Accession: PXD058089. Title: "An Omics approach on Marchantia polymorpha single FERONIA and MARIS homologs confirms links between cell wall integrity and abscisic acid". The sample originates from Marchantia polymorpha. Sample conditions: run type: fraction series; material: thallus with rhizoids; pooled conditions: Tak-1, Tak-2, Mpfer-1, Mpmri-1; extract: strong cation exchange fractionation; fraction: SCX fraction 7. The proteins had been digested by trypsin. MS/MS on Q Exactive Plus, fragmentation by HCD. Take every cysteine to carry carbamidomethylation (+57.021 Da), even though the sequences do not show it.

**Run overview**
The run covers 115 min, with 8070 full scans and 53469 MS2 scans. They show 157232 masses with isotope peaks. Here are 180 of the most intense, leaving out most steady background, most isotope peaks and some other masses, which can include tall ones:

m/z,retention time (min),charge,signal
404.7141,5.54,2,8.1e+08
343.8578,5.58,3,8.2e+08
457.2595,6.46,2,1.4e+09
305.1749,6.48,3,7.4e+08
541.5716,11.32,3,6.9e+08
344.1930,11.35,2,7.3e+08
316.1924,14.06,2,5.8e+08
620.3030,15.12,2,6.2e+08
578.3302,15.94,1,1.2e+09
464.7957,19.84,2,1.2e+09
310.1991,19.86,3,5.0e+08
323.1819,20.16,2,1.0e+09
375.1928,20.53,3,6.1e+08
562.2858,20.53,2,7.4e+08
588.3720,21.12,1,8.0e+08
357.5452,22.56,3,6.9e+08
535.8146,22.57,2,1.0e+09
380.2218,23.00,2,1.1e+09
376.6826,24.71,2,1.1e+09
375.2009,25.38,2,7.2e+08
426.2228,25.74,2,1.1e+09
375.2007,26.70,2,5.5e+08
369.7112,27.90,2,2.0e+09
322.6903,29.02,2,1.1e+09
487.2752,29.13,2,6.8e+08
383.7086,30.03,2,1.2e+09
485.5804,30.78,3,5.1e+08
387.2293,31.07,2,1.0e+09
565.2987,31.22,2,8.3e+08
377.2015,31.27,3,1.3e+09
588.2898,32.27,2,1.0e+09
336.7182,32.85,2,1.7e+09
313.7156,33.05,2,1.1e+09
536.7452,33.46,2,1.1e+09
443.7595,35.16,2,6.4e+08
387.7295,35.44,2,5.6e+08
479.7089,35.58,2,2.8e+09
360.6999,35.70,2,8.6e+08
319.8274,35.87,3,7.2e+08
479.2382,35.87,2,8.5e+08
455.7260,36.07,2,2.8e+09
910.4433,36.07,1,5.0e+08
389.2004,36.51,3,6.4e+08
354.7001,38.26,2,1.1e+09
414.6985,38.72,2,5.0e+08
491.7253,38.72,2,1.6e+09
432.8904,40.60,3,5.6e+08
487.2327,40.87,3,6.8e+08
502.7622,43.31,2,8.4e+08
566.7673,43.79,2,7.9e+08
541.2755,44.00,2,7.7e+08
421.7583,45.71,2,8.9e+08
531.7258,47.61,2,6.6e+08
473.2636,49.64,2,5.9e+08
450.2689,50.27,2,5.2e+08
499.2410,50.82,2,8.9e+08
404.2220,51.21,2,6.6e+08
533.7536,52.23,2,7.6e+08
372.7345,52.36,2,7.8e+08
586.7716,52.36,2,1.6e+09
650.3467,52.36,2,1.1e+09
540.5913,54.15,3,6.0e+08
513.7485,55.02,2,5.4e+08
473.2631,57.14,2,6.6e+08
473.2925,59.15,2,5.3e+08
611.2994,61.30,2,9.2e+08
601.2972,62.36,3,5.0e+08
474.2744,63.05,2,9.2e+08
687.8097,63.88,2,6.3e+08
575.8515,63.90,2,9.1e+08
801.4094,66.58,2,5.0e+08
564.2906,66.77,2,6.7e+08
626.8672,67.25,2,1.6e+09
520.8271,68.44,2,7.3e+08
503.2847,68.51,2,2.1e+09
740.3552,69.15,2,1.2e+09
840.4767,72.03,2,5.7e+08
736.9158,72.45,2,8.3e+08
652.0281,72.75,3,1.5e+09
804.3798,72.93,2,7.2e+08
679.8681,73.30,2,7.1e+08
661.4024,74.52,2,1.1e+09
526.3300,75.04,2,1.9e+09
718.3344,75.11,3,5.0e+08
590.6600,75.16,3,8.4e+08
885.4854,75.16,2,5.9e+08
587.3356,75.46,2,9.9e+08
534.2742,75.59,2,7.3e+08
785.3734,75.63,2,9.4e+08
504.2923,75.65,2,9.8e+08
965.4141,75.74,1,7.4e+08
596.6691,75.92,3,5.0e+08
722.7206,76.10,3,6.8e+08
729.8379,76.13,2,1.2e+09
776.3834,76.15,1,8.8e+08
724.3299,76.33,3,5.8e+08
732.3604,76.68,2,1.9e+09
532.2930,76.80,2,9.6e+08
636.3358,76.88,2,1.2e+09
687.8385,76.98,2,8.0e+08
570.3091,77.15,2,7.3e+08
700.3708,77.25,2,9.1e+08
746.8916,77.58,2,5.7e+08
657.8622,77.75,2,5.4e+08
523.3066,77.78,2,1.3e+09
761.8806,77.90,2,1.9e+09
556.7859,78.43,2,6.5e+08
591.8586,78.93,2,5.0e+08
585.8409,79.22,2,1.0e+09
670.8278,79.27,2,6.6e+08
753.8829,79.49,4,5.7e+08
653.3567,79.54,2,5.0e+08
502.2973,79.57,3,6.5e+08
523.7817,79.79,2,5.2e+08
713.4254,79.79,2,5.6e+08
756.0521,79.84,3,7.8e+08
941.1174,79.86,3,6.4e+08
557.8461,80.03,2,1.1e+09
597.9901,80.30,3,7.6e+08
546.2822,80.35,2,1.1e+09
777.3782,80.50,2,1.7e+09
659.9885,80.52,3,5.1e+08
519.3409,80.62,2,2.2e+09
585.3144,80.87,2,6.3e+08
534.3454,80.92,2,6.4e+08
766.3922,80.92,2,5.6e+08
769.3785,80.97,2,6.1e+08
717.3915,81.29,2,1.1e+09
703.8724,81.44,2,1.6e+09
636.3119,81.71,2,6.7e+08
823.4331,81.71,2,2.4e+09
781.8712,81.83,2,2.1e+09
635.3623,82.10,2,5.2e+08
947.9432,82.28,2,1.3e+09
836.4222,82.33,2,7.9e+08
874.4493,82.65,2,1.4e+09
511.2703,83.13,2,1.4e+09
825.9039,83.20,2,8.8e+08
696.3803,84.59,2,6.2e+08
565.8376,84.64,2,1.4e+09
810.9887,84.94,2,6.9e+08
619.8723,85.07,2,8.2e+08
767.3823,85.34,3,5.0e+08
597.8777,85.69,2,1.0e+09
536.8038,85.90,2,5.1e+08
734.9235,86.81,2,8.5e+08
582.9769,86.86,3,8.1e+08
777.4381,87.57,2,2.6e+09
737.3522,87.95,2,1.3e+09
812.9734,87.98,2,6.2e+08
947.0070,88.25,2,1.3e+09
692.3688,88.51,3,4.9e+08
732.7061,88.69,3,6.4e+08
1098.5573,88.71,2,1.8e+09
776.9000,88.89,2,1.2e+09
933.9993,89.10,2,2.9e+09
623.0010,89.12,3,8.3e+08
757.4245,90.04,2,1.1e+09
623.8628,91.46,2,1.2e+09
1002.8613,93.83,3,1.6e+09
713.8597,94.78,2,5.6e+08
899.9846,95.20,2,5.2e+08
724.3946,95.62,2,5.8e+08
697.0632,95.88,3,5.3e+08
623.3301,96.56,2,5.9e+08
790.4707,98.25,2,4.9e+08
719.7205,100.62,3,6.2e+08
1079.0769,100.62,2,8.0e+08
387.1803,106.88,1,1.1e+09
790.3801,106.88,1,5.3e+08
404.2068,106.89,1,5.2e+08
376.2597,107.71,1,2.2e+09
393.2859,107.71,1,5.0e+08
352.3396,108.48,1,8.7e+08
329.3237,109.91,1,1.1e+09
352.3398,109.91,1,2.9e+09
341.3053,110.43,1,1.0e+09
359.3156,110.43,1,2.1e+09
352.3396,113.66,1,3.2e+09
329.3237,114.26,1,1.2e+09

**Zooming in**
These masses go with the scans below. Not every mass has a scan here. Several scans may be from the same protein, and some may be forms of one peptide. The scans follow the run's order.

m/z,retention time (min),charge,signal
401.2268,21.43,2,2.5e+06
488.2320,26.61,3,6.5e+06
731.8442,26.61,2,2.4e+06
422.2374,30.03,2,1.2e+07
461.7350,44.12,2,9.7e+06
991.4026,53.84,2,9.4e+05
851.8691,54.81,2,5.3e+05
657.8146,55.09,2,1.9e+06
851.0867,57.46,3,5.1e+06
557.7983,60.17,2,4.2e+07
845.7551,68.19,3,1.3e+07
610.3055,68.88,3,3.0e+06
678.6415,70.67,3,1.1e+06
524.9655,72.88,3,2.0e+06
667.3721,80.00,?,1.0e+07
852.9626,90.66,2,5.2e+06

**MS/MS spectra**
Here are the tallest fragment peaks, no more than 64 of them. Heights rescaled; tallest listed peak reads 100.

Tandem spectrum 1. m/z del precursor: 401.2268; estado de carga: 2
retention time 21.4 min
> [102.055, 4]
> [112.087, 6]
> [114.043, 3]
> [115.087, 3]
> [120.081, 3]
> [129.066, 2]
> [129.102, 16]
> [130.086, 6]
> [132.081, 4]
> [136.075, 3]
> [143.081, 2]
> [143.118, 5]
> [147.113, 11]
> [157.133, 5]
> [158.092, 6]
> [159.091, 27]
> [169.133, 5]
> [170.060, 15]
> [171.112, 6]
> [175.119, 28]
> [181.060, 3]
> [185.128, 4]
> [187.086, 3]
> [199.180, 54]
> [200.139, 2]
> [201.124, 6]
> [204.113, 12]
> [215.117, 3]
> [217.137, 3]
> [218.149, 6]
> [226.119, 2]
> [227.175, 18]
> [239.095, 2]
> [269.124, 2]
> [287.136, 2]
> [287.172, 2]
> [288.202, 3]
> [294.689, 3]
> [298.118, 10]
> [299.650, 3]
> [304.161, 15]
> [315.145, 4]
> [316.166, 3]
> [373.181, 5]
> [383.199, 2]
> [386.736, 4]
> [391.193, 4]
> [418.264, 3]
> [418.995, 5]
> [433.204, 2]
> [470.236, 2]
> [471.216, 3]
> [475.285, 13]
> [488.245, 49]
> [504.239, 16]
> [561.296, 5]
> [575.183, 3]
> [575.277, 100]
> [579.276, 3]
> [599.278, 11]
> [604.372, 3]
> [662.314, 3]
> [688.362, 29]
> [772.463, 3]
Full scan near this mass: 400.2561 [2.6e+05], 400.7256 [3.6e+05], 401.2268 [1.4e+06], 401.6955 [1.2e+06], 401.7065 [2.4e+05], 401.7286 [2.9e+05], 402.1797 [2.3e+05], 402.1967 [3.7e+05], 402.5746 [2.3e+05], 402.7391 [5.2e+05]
Possible peptides: {"ILAAEER": "80%", "LLAAEER": "10%"}
Protein: PRKR-interacting protein 1 (AXG93_4295s1630, A0A176WAR1)
Marked peaks for the leading candidate: 102.06 (E immonium) | 112.09 (R-17 immonium) | 115.09 (internal AA-28) | 143.08 (internal AA) | 157.13 (internal LA-28) | 158.09 (y1-17) | 175.12 (y1) | 185.13 (internal LA) | 199.18 (a2) | 227.18 (b2) | 287.14 (y2-17) | 304.16 (y2) | 433.20 (y3) | 504.24 (y4) | 575.28 (y5) | 688.36 (y6)

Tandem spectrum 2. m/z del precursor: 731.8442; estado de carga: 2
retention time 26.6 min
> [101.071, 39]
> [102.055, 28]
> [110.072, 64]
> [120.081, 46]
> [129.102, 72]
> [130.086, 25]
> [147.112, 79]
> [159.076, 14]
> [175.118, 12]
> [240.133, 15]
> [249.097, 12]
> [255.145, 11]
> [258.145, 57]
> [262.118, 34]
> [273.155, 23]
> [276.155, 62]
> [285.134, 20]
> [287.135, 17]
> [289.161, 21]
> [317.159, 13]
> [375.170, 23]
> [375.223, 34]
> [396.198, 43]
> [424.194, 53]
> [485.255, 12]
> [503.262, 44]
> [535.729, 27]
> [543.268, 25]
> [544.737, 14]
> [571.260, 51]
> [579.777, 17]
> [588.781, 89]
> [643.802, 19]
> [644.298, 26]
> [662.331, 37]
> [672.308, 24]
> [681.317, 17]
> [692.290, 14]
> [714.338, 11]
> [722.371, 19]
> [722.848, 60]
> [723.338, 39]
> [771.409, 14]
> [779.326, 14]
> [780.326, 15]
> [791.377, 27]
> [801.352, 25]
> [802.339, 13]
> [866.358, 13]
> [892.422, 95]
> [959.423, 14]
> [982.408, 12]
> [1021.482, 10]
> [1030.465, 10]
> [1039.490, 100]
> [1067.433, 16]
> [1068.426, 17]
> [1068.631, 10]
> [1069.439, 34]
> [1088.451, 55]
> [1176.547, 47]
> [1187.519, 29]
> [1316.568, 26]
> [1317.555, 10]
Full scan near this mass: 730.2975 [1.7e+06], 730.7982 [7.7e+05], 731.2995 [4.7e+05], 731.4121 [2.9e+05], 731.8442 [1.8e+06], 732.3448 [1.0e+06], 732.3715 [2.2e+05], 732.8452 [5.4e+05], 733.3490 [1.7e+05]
Possible peptides: {"TGQHFTEGTEVEK": "99%"}
Protein: Nucleoporin autopeptidase (AXG93_2490s1180, A0A176W5L6)
Marked peaks: 101.07 (Q immonium) | 102.06 (E immonium) | 110.07 (H immonium) | 120.08 (F immonium) | 129.10 (y1-18) | 130.09 (y1-17) | 147.11 (y1) | 159.08 (b2) | 258.15 (y2-18) | 276.16 (y2) | 285.13 (internal HF) | 287.14 (b3) | 375.22 (y3) | 396.20 (y7^2) | 424.19 (b4) | 535.73 (b10-18^2) | 543.27 (a5) | 544.74 (b10^2) | 571.26 (b5) | 579.78 (y10-18^2) | 588.78 (y10^2) | 643.80 (y11-18^2) | 644.30 (y11-17^2) | 662.33 (y6) | 672.31 (b6) | 681.32 (y12^2) | 722.85 (parent-18^2) | 723.34 (parent-17^2) | 791.38 (y7) | 801.35 (b7) | 892.42 (y8) | 959.42 (b9) | 1021.48 (y9-18) | 1039.49 (y9) | 1088.45 (b10) | 1176.55 (y10) | 1187.52 (b11) | 1316.57 (b12)

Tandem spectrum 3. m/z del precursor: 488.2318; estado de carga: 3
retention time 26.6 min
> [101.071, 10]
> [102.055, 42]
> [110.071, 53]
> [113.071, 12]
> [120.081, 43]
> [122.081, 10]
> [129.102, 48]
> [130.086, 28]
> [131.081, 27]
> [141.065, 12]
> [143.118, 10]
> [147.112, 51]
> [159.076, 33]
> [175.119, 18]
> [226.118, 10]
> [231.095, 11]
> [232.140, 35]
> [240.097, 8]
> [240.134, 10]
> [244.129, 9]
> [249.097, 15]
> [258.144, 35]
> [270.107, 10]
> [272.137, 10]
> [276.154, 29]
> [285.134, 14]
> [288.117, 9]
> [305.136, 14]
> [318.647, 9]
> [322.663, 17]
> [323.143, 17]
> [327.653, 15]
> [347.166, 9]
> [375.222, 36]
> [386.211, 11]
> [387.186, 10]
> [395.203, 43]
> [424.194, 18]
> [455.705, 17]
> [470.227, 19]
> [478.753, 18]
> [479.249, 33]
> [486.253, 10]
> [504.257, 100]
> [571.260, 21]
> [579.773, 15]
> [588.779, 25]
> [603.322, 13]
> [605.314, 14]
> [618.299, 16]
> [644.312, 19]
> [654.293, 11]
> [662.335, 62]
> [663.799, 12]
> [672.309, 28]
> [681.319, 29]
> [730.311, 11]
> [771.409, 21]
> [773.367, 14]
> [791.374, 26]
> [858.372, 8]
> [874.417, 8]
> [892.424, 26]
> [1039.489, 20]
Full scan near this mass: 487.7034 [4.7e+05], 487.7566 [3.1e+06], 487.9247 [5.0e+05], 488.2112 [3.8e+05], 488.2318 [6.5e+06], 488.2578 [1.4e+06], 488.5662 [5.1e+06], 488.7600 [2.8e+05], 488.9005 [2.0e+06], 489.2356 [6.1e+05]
Same neutral mass as scan 2, at another charge and at about the same time. Recurring here: scan 2's y2, y3, y6, y7, y8, y9, y10^2 and y12^2.
Possible peptides: {"TGQHFTEGTEVEK": "99%"}
Protein: Nucleoporin autopeptidase (AXG93_2490s1180, A0A176W5L6)
Marked peaks: 101.07 (Q immonium) | 102.06 (E immonium) | 110.07 (H immonium) | 120.08 (F immonium) | 129.10 (y1-18) | 130.09 (y1-17) | 131.08 (a2) | 141.07 (b2-18) | 147.11 (y1) | 159.08 (b2) | 231.10 (internal TE) | 258.14 (y2-18) | 270.11 (b3-17) | 276.15 (y2) | 285.13 (internal HF) | 288.12 (internal TEG) | 322.66 (y6-18^2) | 323.14 (internal GQH) | 327.65 (b6-18^2) | 375.22 (y3) | 387.19 (y7-18^2) | 424.19 (b4) | 486.25 (y4-18) | 571.26 (b5) | 579.77 (y10-18^2) | 588.78 (y10^2) | 605.31 (y5) | 644.31 (a6) | 654.29 (b6-18) | 662.34 (y6) | 672.31 (b6) | 681.32 (y12^2) | 773.37 (y7-18) | 791.37 (y7) | 858.37 (b8) | 874.42 (y8-18) | 892.42 (y8) | 1039.49 (y9)

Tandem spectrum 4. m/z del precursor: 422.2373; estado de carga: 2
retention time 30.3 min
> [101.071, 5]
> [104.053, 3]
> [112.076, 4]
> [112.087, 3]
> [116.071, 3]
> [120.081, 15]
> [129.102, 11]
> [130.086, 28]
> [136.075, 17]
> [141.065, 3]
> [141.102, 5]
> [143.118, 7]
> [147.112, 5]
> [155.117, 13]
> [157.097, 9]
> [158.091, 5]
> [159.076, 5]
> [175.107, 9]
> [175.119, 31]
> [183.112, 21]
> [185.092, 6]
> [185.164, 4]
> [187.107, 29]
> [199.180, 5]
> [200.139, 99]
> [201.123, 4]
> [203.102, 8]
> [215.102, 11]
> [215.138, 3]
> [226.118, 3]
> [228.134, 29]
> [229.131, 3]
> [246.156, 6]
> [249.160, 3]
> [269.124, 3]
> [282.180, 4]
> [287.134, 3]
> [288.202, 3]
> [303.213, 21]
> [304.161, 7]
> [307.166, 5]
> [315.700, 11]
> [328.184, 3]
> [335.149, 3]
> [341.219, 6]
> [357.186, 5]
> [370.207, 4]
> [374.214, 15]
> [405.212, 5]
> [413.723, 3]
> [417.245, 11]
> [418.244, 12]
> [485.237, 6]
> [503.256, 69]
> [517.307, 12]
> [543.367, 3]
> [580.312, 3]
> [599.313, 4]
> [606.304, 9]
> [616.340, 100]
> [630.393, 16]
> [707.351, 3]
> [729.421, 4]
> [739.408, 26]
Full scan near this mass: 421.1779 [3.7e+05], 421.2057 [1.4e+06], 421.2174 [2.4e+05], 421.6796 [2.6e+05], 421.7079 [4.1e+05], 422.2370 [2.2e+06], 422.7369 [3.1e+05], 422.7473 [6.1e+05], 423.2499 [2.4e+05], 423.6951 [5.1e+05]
Possible peptides: {"NLIEQAR": "99%"}
Protein: CREG-like beta-barrel domain-containing protein (Mp_1g14870, A0AAF6AQ98)
Marked peaks: 101.07 (Q immonium) | 112.09 (R-17 immonium) | 158.09 (y1-17) | 175.12 (y1) | 200.14 (a2) | 228.13 (b2) | 229.13 (y2-17) | 246.16 (y2) | 341.22 (b3) | 357.19 (y3-17) | 374.21 (y3) | 413.72 (parent-17^2) | 503.26 (y4) | 580.31 (b5-18) | 599.31 (y5-17) | 616.34 (y5) | 729.42 (y6)

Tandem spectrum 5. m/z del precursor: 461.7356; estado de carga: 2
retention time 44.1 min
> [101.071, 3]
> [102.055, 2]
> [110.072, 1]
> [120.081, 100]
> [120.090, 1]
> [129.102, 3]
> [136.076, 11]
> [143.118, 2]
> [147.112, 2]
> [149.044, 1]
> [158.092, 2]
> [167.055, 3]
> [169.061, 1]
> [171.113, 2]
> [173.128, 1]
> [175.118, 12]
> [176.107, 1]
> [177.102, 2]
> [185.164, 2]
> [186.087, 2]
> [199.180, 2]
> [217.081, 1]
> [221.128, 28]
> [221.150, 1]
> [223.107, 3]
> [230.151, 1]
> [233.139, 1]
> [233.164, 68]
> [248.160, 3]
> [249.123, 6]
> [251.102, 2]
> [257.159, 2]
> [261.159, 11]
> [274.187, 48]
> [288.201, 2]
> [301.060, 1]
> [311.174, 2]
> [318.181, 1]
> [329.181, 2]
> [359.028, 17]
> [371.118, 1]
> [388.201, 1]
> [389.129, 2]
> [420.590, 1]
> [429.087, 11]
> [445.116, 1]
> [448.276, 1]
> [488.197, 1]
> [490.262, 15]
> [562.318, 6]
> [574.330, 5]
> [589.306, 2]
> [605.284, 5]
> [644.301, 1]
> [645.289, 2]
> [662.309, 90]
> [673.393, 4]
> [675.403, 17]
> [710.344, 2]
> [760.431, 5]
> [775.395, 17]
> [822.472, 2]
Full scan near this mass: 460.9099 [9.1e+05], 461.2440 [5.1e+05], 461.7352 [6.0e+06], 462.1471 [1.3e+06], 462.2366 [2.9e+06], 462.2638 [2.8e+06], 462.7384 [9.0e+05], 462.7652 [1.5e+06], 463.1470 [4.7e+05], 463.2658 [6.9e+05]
Possible peptides: {"FLGDTDVR": "99%"}
Protein: Nucleoporin autopeptidase (AXG93_2490s1180, A0A176W5L6)
Marked peaks: 120.08 (F immonium) | 143.12 (internal LG-28) | 158.09 (y1-17) | 171.11 (internal LG) | 175.12 (y1) | 217.08 (internal DT) | 233.16 (a2) | 257.16 (y2-17) | 261.16 (b2) | 274.19 (y2) | 318.18 (b3) | 388.20 (y7^2) | 389.13 (internal GDTD) | 490.26 (y4) | 605.28 (y5) | 644.30 (y6-18) | 662.31 (y6) | 775.40 (y7)
Looks chimeric with: TFINTVTK (2+, m/z 462.26): 147.11 (y1) | 248.16 (y2) | 249.12 (b2) | 448.28 (y4) | 562.32 (y5) | 675.40 (y6) | 822.47 (y7)

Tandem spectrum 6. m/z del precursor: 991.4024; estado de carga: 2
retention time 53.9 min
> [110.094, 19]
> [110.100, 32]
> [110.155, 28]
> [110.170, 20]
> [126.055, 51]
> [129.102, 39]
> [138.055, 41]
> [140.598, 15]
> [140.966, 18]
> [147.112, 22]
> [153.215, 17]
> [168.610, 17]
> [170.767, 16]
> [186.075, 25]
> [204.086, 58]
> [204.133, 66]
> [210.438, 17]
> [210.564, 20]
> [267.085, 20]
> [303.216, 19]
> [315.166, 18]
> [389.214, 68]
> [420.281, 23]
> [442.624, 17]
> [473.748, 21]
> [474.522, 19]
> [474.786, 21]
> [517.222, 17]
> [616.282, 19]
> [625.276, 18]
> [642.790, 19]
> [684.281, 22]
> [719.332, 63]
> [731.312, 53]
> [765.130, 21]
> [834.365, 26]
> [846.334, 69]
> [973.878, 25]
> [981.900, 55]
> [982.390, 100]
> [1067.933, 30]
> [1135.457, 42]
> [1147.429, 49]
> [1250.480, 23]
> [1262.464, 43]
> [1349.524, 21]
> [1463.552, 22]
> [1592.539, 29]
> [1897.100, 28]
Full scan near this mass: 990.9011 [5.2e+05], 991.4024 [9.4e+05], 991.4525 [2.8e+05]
Possible peptides: no reliable match

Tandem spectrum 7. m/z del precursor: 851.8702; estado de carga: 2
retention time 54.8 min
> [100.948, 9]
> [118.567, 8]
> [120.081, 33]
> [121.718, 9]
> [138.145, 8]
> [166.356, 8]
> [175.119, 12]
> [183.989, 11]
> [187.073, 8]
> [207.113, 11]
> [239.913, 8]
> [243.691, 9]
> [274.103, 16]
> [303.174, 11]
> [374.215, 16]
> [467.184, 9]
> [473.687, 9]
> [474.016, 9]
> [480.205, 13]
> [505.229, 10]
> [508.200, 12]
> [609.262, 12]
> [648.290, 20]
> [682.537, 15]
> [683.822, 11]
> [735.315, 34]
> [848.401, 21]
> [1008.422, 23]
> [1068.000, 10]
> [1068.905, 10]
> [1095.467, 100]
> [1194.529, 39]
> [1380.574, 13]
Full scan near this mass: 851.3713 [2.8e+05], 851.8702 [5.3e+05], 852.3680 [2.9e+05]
Possible peptides: {"FSSGEVSCLSNCAQR with an M+1 precursor": "99%"}
Protein: Mitochondrial import inner membrane translocase subunit (Mp_3g04200, A0AAF6AXB0)
Marked peaks: 120.08 (F immonium) | 175.12 (y1) | 207.11 (a2) | 274.10 (internal SGE) | 303.17 (y2) | 374.22 (y3) | 480.21 (a5) | 508.20 (b5) | 648.29 (y5) | 735.32 (y6) | 848.40 (y7) | 1008.42 (y8) | 1095.47 (y9) | 1194.53 (y10) | 1380.57 (y12)

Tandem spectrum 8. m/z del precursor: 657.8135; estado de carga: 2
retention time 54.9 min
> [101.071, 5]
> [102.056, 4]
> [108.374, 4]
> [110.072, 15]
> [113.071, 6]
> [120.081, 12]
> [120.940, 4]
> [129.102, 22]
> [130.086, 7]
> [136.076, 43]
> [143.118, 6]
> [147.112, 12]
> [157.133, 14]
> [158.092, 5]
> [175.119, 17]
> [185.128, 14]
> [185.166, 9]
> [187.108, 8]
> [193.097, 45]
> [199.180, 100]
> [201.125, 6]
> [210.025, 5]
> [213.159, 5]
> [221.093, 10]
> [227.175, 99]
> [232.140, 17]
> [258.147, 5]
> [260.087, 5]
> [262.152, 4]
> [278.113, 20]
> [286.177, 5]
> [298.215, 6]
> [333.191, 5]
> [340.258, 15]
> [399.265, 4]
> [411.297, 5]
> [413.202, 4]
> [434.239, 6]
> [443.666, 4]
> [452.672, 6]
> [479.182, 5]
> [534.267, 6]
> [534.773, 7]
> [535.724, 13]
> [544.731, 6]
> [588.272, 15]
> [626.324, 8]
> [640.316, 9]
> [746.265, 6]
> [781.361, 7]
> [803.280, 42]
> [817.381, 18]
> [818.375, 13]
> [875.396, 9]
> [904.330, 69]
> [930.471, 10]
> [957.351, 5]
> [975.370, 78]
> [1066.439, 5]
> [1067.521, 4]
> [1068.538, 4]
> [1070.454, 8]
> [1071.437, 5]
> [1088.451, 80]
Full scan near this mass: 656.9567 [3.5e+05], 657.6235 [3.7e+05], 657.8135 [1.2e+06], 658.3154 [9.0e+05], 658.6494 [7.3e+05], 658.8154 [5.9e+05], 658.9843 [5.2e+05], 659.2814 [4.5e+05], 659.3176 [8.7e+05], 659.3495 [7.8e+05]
Possible peptides: unassigned

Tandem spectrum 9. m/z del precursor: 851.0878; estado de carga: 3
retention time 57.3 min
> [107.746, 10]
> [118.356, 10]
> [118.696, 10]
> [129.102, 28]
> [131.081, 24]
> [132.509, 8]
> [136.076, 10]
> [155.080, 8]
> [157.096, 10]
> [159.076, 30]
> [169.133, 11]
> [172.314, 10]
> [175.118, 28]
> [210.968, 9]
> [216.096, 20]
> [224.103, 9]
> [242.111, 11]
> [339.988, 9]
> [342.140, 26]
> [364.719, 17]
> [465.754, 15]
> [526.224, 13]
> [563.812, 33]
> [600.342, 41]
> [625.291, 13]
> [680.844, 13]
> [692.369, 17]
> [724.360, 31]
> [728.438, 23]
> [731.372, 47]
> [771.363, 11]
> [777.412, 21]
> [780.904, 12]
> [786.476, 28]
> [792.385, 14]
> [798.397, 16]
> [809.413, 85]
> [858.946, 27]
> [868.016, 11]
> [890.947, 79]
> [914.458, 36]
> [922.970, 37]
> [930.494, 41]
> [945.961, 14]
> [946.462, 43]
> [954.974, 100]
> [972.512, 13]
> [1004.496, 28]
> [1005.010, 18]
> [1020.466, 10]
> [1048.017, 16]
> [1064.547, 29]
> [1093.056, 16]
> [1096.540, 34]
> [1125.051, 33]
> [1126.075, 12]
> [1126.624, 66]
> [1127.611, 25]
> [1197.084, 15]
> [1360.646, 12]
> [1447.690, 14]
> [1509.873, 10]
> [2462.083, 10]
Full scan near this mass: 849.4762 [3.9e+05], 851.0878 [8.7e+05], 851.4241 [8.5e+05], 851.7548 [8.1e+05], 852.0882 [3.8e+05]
Possible peptides: {"SAGSGPSVQYGISSM[+15.9949]PVSDKPTQVR": "99%"}
Protein: Nucleoporin autopeptidase (AXG93_2490s1180, A0A176W5L6)
Marked peaks: 131.08 (a2) | 136.08 (Y immonium) | 155.08 (internal GP) | 159.08 (b2) | 175.12 (y1) | 216.10 (b3) | 224.10 (internal SGP-18) | 242.11 (internal SGP) | 342.14 (b5-18) | 364.72 (y6^2) | 465.75 (y8^2) | 526.22 (b7-18) | 563.81 (y10^2) | 600.34 (y5) | 625.29 (b8-18) | 680.84 (y12^2) | 724.36 (y13^2) | 728.44 (y6) | 771.36 (b9) | 777.41 (y15-64^2) | 780.90 (y14^2) | 798.40 (y23^3) | 809.41 (y15^2) | 858.95 (y16-64^2) | 890.95 (y16^2) | 922.97 (y17-64^2) | 930.49 (y8) | 945.96 (y17-18^2) | 946.46 (y17-17^2) | 954.97 (y17^2) | 972.51 (y18-64^2) | 1004.50 (y18^2) | 1048.02 (y19^2) | 1064.55 (y20-64^2) | 1093.06 (y21-64^2) | 1096.54 (y20^2) | 1125.05 (y21^2) | 1126.62 (y10) | 1197.08 (y23^2)

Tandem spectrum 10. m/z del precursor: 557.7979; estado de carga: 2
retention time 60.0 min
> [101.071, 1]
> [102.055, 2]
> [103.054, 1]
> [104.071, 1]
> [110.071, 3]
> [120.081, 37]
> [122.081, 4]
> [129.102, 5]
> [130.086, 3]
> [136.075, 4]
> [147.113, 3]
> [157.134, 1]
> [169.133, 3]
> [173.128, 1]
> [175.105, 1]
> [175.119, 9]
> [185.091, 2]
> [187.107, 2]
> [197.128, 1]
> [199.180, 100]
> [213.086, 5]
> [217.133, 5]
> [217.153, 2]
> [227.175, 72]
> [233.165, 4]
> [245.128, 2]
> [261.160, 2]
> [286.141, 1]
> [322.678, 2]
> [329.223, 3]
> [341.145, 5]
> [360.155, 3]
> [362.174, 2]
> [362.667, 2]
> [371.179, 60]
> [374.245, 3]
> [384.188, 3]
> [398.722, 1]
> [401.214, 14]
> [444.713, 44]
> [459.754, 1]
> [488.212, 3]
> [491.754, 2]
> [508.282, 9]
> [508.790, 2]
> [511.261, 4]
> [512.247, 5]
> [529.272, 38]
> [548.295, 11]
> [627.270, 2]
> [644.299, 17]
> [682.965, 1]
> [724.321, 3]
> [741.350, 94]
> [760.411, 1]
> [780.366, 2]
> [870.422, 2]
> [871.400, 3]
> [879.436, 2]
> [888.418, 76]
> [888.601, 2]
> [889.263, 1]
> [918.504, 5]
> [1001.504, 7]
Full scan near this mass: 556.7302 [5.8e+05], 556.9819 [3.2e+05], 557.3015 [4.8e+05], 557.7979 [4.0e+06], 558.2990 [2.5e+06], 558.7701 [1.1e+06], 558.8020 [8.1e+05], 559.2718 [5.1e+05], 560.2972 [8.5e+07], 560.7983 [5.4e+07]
Possible peptides: {"IIFPDQPER": "99%"}
Protein: DUF1995 domain-containing protein (AXG93_773s1730, A0A176WC18)
Marked peaks: 101.07 (Q immonium) | 102.06 (E immonium) | 120.08 (F immonium) | 175.12 (y1) | 185.09 (internal PD-28) | 199.18 (a2) | 213.09 (internal PD) | 217.13 (internal FP-28) | 227.18 (b2) | 233.17 (internal IF-28) | 245.13 (internal FP) | 261.16 (internal IF) | 341.15 (internal PDQ) | 360.16 (internal FPD) | 362.17 (y6-18^2) | 362.67 (y6-17^2) | 371.18 (y6^2) | 374.25 (b3) | 384.19 (y3-17) | 401.21 (y3) | 444.71 (y7^2) | 488.21 (internal FPDQ) | 511.26 (y4-18) | 512.25 (y4-17) | 529.27 (y4) | 627.27 (y5-17) | 644.30 (y5) | 724.32 (y6-17) | 741.35 (y6) | 871.40 (y7-17) | 888.42 (y7) | 1001.50 (y8)

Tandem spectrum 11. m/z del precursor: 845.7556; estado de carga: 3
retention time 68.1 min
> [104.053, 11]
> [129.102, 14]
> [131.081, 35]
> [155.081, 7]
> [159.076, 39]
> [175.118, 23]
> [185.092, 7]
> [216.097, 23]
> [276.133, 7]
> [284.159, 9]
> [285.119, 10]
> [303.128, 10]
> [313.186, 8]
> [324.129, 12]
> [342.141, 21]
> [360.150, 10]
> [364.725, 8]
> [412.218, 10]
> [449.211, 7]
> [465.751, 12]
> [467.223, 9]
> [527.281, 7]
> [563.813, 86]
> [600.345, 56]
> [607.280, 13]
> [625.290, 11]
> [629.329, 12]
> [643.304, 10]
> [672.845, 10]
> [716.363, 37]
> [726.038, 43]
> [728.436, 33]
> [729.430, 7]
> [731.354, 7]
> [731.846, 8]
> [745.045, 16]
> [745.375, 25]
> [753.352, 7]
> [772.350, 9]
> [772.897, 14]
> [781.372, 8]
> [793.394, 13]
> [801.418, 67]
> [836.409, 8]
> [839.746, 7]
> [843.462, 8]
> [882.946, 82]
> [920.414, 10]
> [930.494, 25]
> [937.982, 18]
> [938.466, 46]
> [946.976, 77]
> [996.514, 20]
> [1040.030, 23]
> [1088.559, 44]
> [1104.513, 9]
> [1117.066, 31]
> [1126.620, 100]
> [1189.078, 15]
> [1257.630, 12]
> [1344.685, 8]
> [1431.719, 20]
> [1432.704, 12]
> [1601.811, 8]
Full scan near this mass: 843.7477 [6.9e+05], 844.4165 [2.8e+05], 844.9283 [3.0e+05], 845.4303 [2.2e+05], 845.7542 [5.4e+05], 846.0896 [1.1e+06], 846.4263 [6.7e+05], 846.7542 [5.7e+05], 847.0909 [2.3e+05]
Against scan 9, the neutral mass is about 16.00 Da lighter. The peaks in common include that scan's y1, y5, y6, y6^2, y8, y8^2, y10 and y10^2. Shifted by that mass, divided by the ion's charge: that scan's y12^2 to 672.85, y13^2 to 716.36, y14^2 to 772.90, y15^2 to 801.42, y16^2 to 882.95.
Possible peptides: {"SAGSGPSVQYGISSMPVSDKPTQVR": "99%"}
Protein: Nucleoporin autopeptidase (AXG93_2490s1180, A0A176W5L6)
Marked peaks: 104.05 (M immonium) | 131.08 (a2) | 155.08 (internal GP) | 159.08 (b2) | 175.12 (y1) | 185.09 (internal PS) | 216.10 (b3) | 284.16 (internal PSV) | 285.12 (b4-18) | 303.13 (b4) | 342.14 (b5-18) | 360.15 (b5) | 364.73 (y6^2) | 412.22 (internal PSVQ) | 465.75 (y8^2) | 527.28 (internal PVSDK) | 563.81 (y10^2) | 600.35 (y5) | 625.29 (b8-18) | 629.33 (y11^2) | 643.30 (b8) | 672.85 (y12^2) | 716.36 (y13^2) | 728.44 (y6) | 753.35 (b9-18) | 772.90 (y14^2) | 801.42 (y15^2) | 839.75 (parent-18^3) | 843.46 (y7) | 882.95 (y16^2) | 930.49 (y8) | 937.98 (y17-18^2) | 938.47 (y17-17^2) | 946.98 (y17^2) | 996.51 (y18^2) | 1040.03 (y19^2) | 1088.56 (y20^2) | 1104.51 (b12) | 1117.07 (y21^2) | 1126.62 (y10) | 1189.08 (y23^2) | 1344.69 (y12) | 1431.72 (y13) | 1601.81 (y15)

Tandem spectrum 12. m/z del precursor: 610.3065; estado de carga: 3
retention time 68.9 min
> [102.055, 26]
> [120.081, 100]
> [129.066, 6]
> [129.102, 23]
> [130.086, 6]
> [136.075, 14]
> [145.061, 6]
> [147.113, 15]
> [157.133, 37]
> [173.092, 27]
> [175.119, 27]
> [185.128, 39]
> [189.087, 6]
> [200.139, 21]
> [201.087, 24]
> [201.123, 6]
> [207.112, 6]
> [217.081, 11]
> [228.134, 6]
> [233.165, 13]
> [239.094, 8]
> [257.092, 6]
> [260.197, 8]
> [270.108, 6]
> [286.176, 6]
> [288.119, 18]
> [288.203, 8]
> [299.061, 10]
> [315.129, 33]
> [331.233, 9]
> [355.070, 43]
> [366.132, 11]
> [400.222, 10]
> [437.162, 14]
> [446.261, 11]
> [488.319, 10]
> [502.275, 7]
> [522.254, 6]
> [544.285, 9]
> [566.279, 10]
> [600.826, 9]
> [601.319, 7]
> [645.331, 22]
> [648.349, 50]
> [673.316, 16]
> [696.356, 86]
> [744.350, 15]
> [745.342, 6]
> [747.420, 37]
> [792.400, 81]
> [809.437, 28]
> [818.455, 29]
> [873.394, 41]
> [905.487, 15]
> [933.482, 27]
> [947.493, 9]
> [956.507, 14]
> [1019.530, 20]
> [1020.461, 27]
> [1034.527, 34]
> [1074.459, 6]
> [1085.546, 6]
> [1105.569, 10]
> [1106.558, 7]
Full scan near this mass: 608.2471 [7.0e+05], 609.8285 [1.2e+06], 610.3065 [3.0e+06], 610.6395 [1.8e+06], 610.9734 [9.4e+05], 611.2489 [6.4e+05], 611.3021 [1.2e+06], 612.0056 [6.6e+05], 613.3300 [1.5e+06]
Possible peptides: {"KTEEQGAEFISYDALK": "99%"}
Protein: Nucleoporin autopeptidase (AXG93_2490s1180, A0A176W5L6)
Marked peaks: 102.06 (E immonium) | 120.08 (F immonium) | 129.10 (y1-18) | 130.09 (y1-17) | 136.08 (Y immonium) | 147.11 (y1) | 260.20 (y2) | 315.13 (internal EQG) | 331.23 (y3) | 366.13 (internal SYD) | 446.26 (y4) | 673.32 (b6) | 696.36 (y6) | 744.35 (b7) | 809.44 (y7) | 873.39 (b8) | 956.51 (y8) | 1020.46 (b9) | 1085.55 (y9)

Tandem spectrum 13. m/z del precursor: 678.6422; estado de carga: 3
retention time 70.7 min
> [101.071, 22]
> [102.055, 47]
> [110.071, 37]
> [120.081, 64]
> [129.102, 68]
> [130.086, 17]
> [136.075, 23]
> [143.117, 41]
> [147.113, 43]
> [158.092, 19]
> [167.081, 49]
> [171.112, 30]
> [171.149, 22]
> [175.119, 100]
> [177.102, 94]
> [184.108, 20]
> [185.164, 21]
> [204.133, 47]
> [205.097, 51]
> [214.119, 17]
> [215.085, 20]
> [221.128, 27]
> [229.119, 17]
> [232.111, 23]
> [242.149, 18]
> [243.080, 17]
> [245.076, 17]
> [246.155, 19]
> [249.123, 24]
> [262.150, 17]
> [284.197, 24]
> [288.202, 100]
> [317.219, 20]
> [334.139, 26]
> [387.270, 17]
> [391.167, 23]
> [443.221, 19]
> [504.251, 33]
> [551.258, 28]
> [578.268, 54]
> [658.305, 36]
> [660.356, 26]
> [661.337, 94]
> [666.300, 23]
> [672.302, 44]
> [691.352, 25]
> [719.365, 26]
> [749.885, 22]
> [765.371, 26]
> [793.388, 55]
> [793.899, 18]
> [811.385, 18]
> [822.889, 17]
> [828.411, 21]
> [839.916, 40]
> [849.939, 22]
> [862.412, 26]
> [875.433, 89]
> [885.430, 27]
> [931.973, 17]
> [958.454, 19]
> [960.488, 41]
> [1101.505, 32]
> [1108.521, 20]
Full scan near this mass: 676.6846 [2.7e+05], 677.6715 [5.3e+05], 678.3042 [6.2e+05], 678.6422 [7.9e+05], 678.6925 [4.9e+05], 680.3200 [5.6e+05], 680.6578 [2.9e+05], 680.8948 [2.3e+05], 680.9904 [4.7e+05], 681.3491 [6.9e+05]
Possible peptides: {"QMEDTLDVTDGHITNMGR with an M+1 precursor": "99%"}
Protein: F-actin-capping protein subunit beta (AXG93_1356s1260, A0A176WTL7)
Marked peaks: 101.07 (a1) | 102.06 (E immonium) | 110.07 (H immonium) | 158.09 (y1-17) | 175.12 (y1) | 232.11 (a2) | 243.08 (b2-17) | 443.22 (y8^2) | 551.26 (y10^2) | 578.27 (y5) | 658.31 (y12^2) | 672.30 (parent-18^3) | 691.35 (y6) | 765.37 (y14^2) | 811.39 (y7-17) | 822.89 (y15^2) | 828.41 (y7) | 885.43 (y8) | 1101.51 (y10)

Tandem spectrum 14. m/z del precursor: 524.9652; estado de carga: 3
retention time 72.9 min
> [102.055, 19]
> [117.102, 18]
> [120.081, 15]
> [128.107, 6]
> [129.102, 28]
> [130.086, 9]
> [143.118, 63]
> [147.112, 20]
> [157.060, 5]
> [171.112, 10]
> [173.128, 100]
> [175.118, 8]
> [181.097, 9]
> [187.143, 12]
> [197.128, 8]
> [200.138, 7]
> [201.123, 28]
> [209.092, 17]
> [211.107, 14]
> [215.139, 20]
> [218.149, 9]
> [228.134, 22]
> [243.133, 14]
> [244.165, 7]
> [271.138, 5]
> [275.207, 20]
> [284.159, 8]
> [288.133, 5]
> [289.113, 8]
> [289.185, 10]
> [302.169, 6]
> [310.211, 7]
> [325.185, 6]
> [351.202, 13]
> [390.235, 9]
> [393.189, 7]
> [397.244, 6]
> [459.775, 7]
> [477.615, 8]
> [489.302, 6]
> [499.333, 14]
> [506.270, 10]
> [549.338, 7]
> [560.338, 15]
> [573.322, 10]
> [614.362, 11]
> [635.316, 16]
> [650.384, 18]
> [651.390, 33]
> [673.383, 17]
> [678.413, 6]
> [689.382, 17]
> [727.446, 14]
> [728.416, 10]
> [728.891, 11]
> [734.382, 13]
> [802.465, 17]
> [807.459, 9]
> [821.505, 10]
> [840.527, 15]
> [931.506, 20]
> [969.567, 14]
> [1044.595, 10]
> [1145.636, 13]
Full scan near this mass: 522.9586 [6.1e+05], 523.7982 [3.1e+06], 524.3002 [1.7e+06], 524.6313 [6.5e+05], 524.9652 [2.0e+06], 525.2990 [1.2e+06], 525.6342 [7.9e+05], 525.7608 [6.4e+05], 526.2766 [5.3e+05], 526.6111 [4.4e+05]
Possible peptides: {"VQSLTLELEAVDKK": "99%"}
Protein: BAG domain-containing protein (AXG93_2153s1040, A0A176WH34)
Marked peaks: 102.06 (E immonium) | 129.10 (y1-18) | 130.09 (y1-17) | 147.11 (y1) | 200.14 (a2) | 211.11 (b2-17) | 228.13 (b2) | 275.21 (y2) | 284.16 (internal SLT-18) | 302.17 (internal SLT) | 390.24 (y3) | 489.30 (y4) | 560.34 (y5) | 573.32 (y10^2) | 673.38 (y12^2) | 689.38 (y6) | 728.89 (y13-17^2) | 802.47 (y7) | 931.51 (y8) | 1044.60 (y9) | 1145.64 (y10)

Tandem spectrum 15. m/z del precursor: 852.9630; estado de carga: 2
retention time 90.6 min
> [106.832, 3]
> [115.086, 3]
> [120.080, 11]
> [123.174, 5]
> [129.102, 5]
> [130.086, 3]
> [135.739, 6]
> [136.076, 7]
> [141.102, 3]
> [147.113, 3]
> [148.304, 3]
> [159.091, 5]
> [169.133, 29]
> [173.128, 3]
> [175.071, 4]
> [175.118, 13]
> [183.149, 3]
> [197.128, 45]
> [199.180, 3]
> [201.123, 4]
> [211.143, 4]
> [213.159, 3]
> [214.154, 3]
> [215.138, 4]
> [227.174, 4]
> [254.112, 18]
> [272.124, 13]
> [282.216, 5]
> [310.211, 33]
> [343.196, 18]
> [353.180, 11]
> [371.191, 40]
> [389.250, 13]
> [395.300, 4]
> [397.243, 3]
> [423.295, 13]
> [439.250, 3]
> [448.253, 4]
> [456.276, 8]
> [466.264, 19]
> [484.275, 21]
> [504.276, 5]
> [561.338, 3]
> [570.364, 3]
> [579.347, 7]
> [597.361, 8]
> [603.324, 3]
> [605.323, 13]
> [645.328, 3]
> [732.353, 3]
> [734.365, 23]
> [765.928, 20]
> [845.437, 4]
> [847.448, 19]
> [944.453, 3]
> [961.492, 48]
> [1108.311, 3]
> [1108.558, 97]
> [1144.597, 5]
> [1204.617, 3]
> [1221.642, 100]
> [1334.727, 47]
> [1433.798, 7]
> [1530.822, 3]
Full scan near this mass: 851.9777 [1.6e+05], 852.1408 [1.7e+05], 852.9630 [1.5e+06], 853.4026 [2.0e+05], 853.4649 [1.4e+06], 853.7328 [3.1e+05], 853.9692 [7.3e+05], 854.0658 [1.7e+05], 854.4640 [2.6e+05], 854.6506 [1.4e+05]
Possible peptides: {"SSPVILFNLETDTLR": "99%"}
Protein: DUF1995 domain-containing protein (AXG93_773s1730, A0A176WC18)
Marked peaks: 120.08 (F immonium) | 169.13 (internal PV-28) | 175.07 (b2) | 175.12 (y1) | 197.13 (internal PV) | 199.18 (internal IL-28) | 213.16 (internal VI) | 215.14 (internal TL) | 227.17 (internal IL) | 254.11 (b3-18) | 272.12 (b3) | 310.21 (internal PVI) | 343.20 (a4) | 353.18 (b4-18) | 371.19 (b4) | 389.25 (y3) | 397.24 (internal SPVI) | 423.30 (internal PVIL) | 466.26 (b5-18) | 484.28 (b5) | 504.28 (y4) | 570.36 (internal PVILF) | 579.35 (b6-18) | 597.36 (b6) | 605.32 (y5) | 734.37 (y6) | 765.93 (y13^2) | 847.45 (y7) | 961.49 (y8) | 1108.56 (y9) | 1204.62 (y10-17) | 1221.64 (y10) | 1334.73 (y11) | 1433.80 (y12)

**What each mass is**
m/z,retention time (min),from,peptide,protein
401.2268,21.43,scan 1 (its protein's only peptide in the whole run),ILAAEER (I or L uncertain),PRKR-interacting protein 1 (A0A176WAR1) (rests on one peptide)
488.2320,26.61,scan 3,TGQHFTEGTEVEK,Nucleoporin autopeptidase (A0A176W5L6)
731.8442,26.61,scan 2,TGQHFTEGTEVEK,Nucleoporin autopeptidase (A0A176W5L6)
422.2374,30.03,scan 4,NLIEQAR,CREG-like beta-barrel domain-containing protein (A0AAF6AQ98)
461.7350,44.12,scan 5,FLGDTDVR,Nucleoporin autopeptidase (A0A176W5L6)
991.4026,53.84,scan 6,unassigned,-
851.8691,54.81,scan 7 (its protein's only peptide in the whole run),FSSGEVSCLSNCAQR with an M+1 precursor,Mitochondrial import inner membrane translocase subunit (A0AAF6AXB0) (rests on one peptide)
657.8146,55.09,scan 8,unassigned,-
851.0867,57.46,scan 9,SAGSGPSVQYGISSM[+15.9949]PVSDKPTQVR,Nucleoporin autopeptidase (A0A176W5L6)
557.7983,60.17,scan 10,IIFPDQPER,DUF1995 domain-containing protein (A0A176WC18)
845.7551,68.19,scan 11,SAGSGPSVQYGISSMPVSDKPTQVR,Nucleoporin autopeptidase (A0A176W5L6)
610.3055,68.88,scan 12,KTEEQGAEFISYDALK,Nucleoporin autopeptidase (A0A176W5L6)
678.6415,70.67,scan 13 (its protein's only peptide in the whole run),QMEDTLDVTDGHITNMGR with an M+1 precursor,F-actin-capping protein subunit beta (A0A176WTL7) (rests on one peptide)
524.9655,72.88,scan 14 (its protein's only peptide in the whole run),VQSLTLELEAVDKK,BAG domain-containing protein (A0A176WH34) (rests on one peptide)
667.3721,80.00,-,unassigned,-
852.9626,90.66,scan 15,SSPVILFNLETDTLR,DUF1995 domain-containing protein (A0A176WC18)

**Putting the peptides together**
- Scans 2, 3, 5, 9, 11 and 12: 4 peptides of Nucleoporin autopeptidase (AXG93_2490s1180, A0A176W5L6). These scans cover residues 645-669, 904-911, 960-972 and 980-995 of its 1932 residues.
- Scans 10 and 15: 2 peptides of DUF1995 domain-containing protein (AXG93_773s1730, A0A176WC18). These scans cover residues 157-165 and 248-262 of its 390 residues.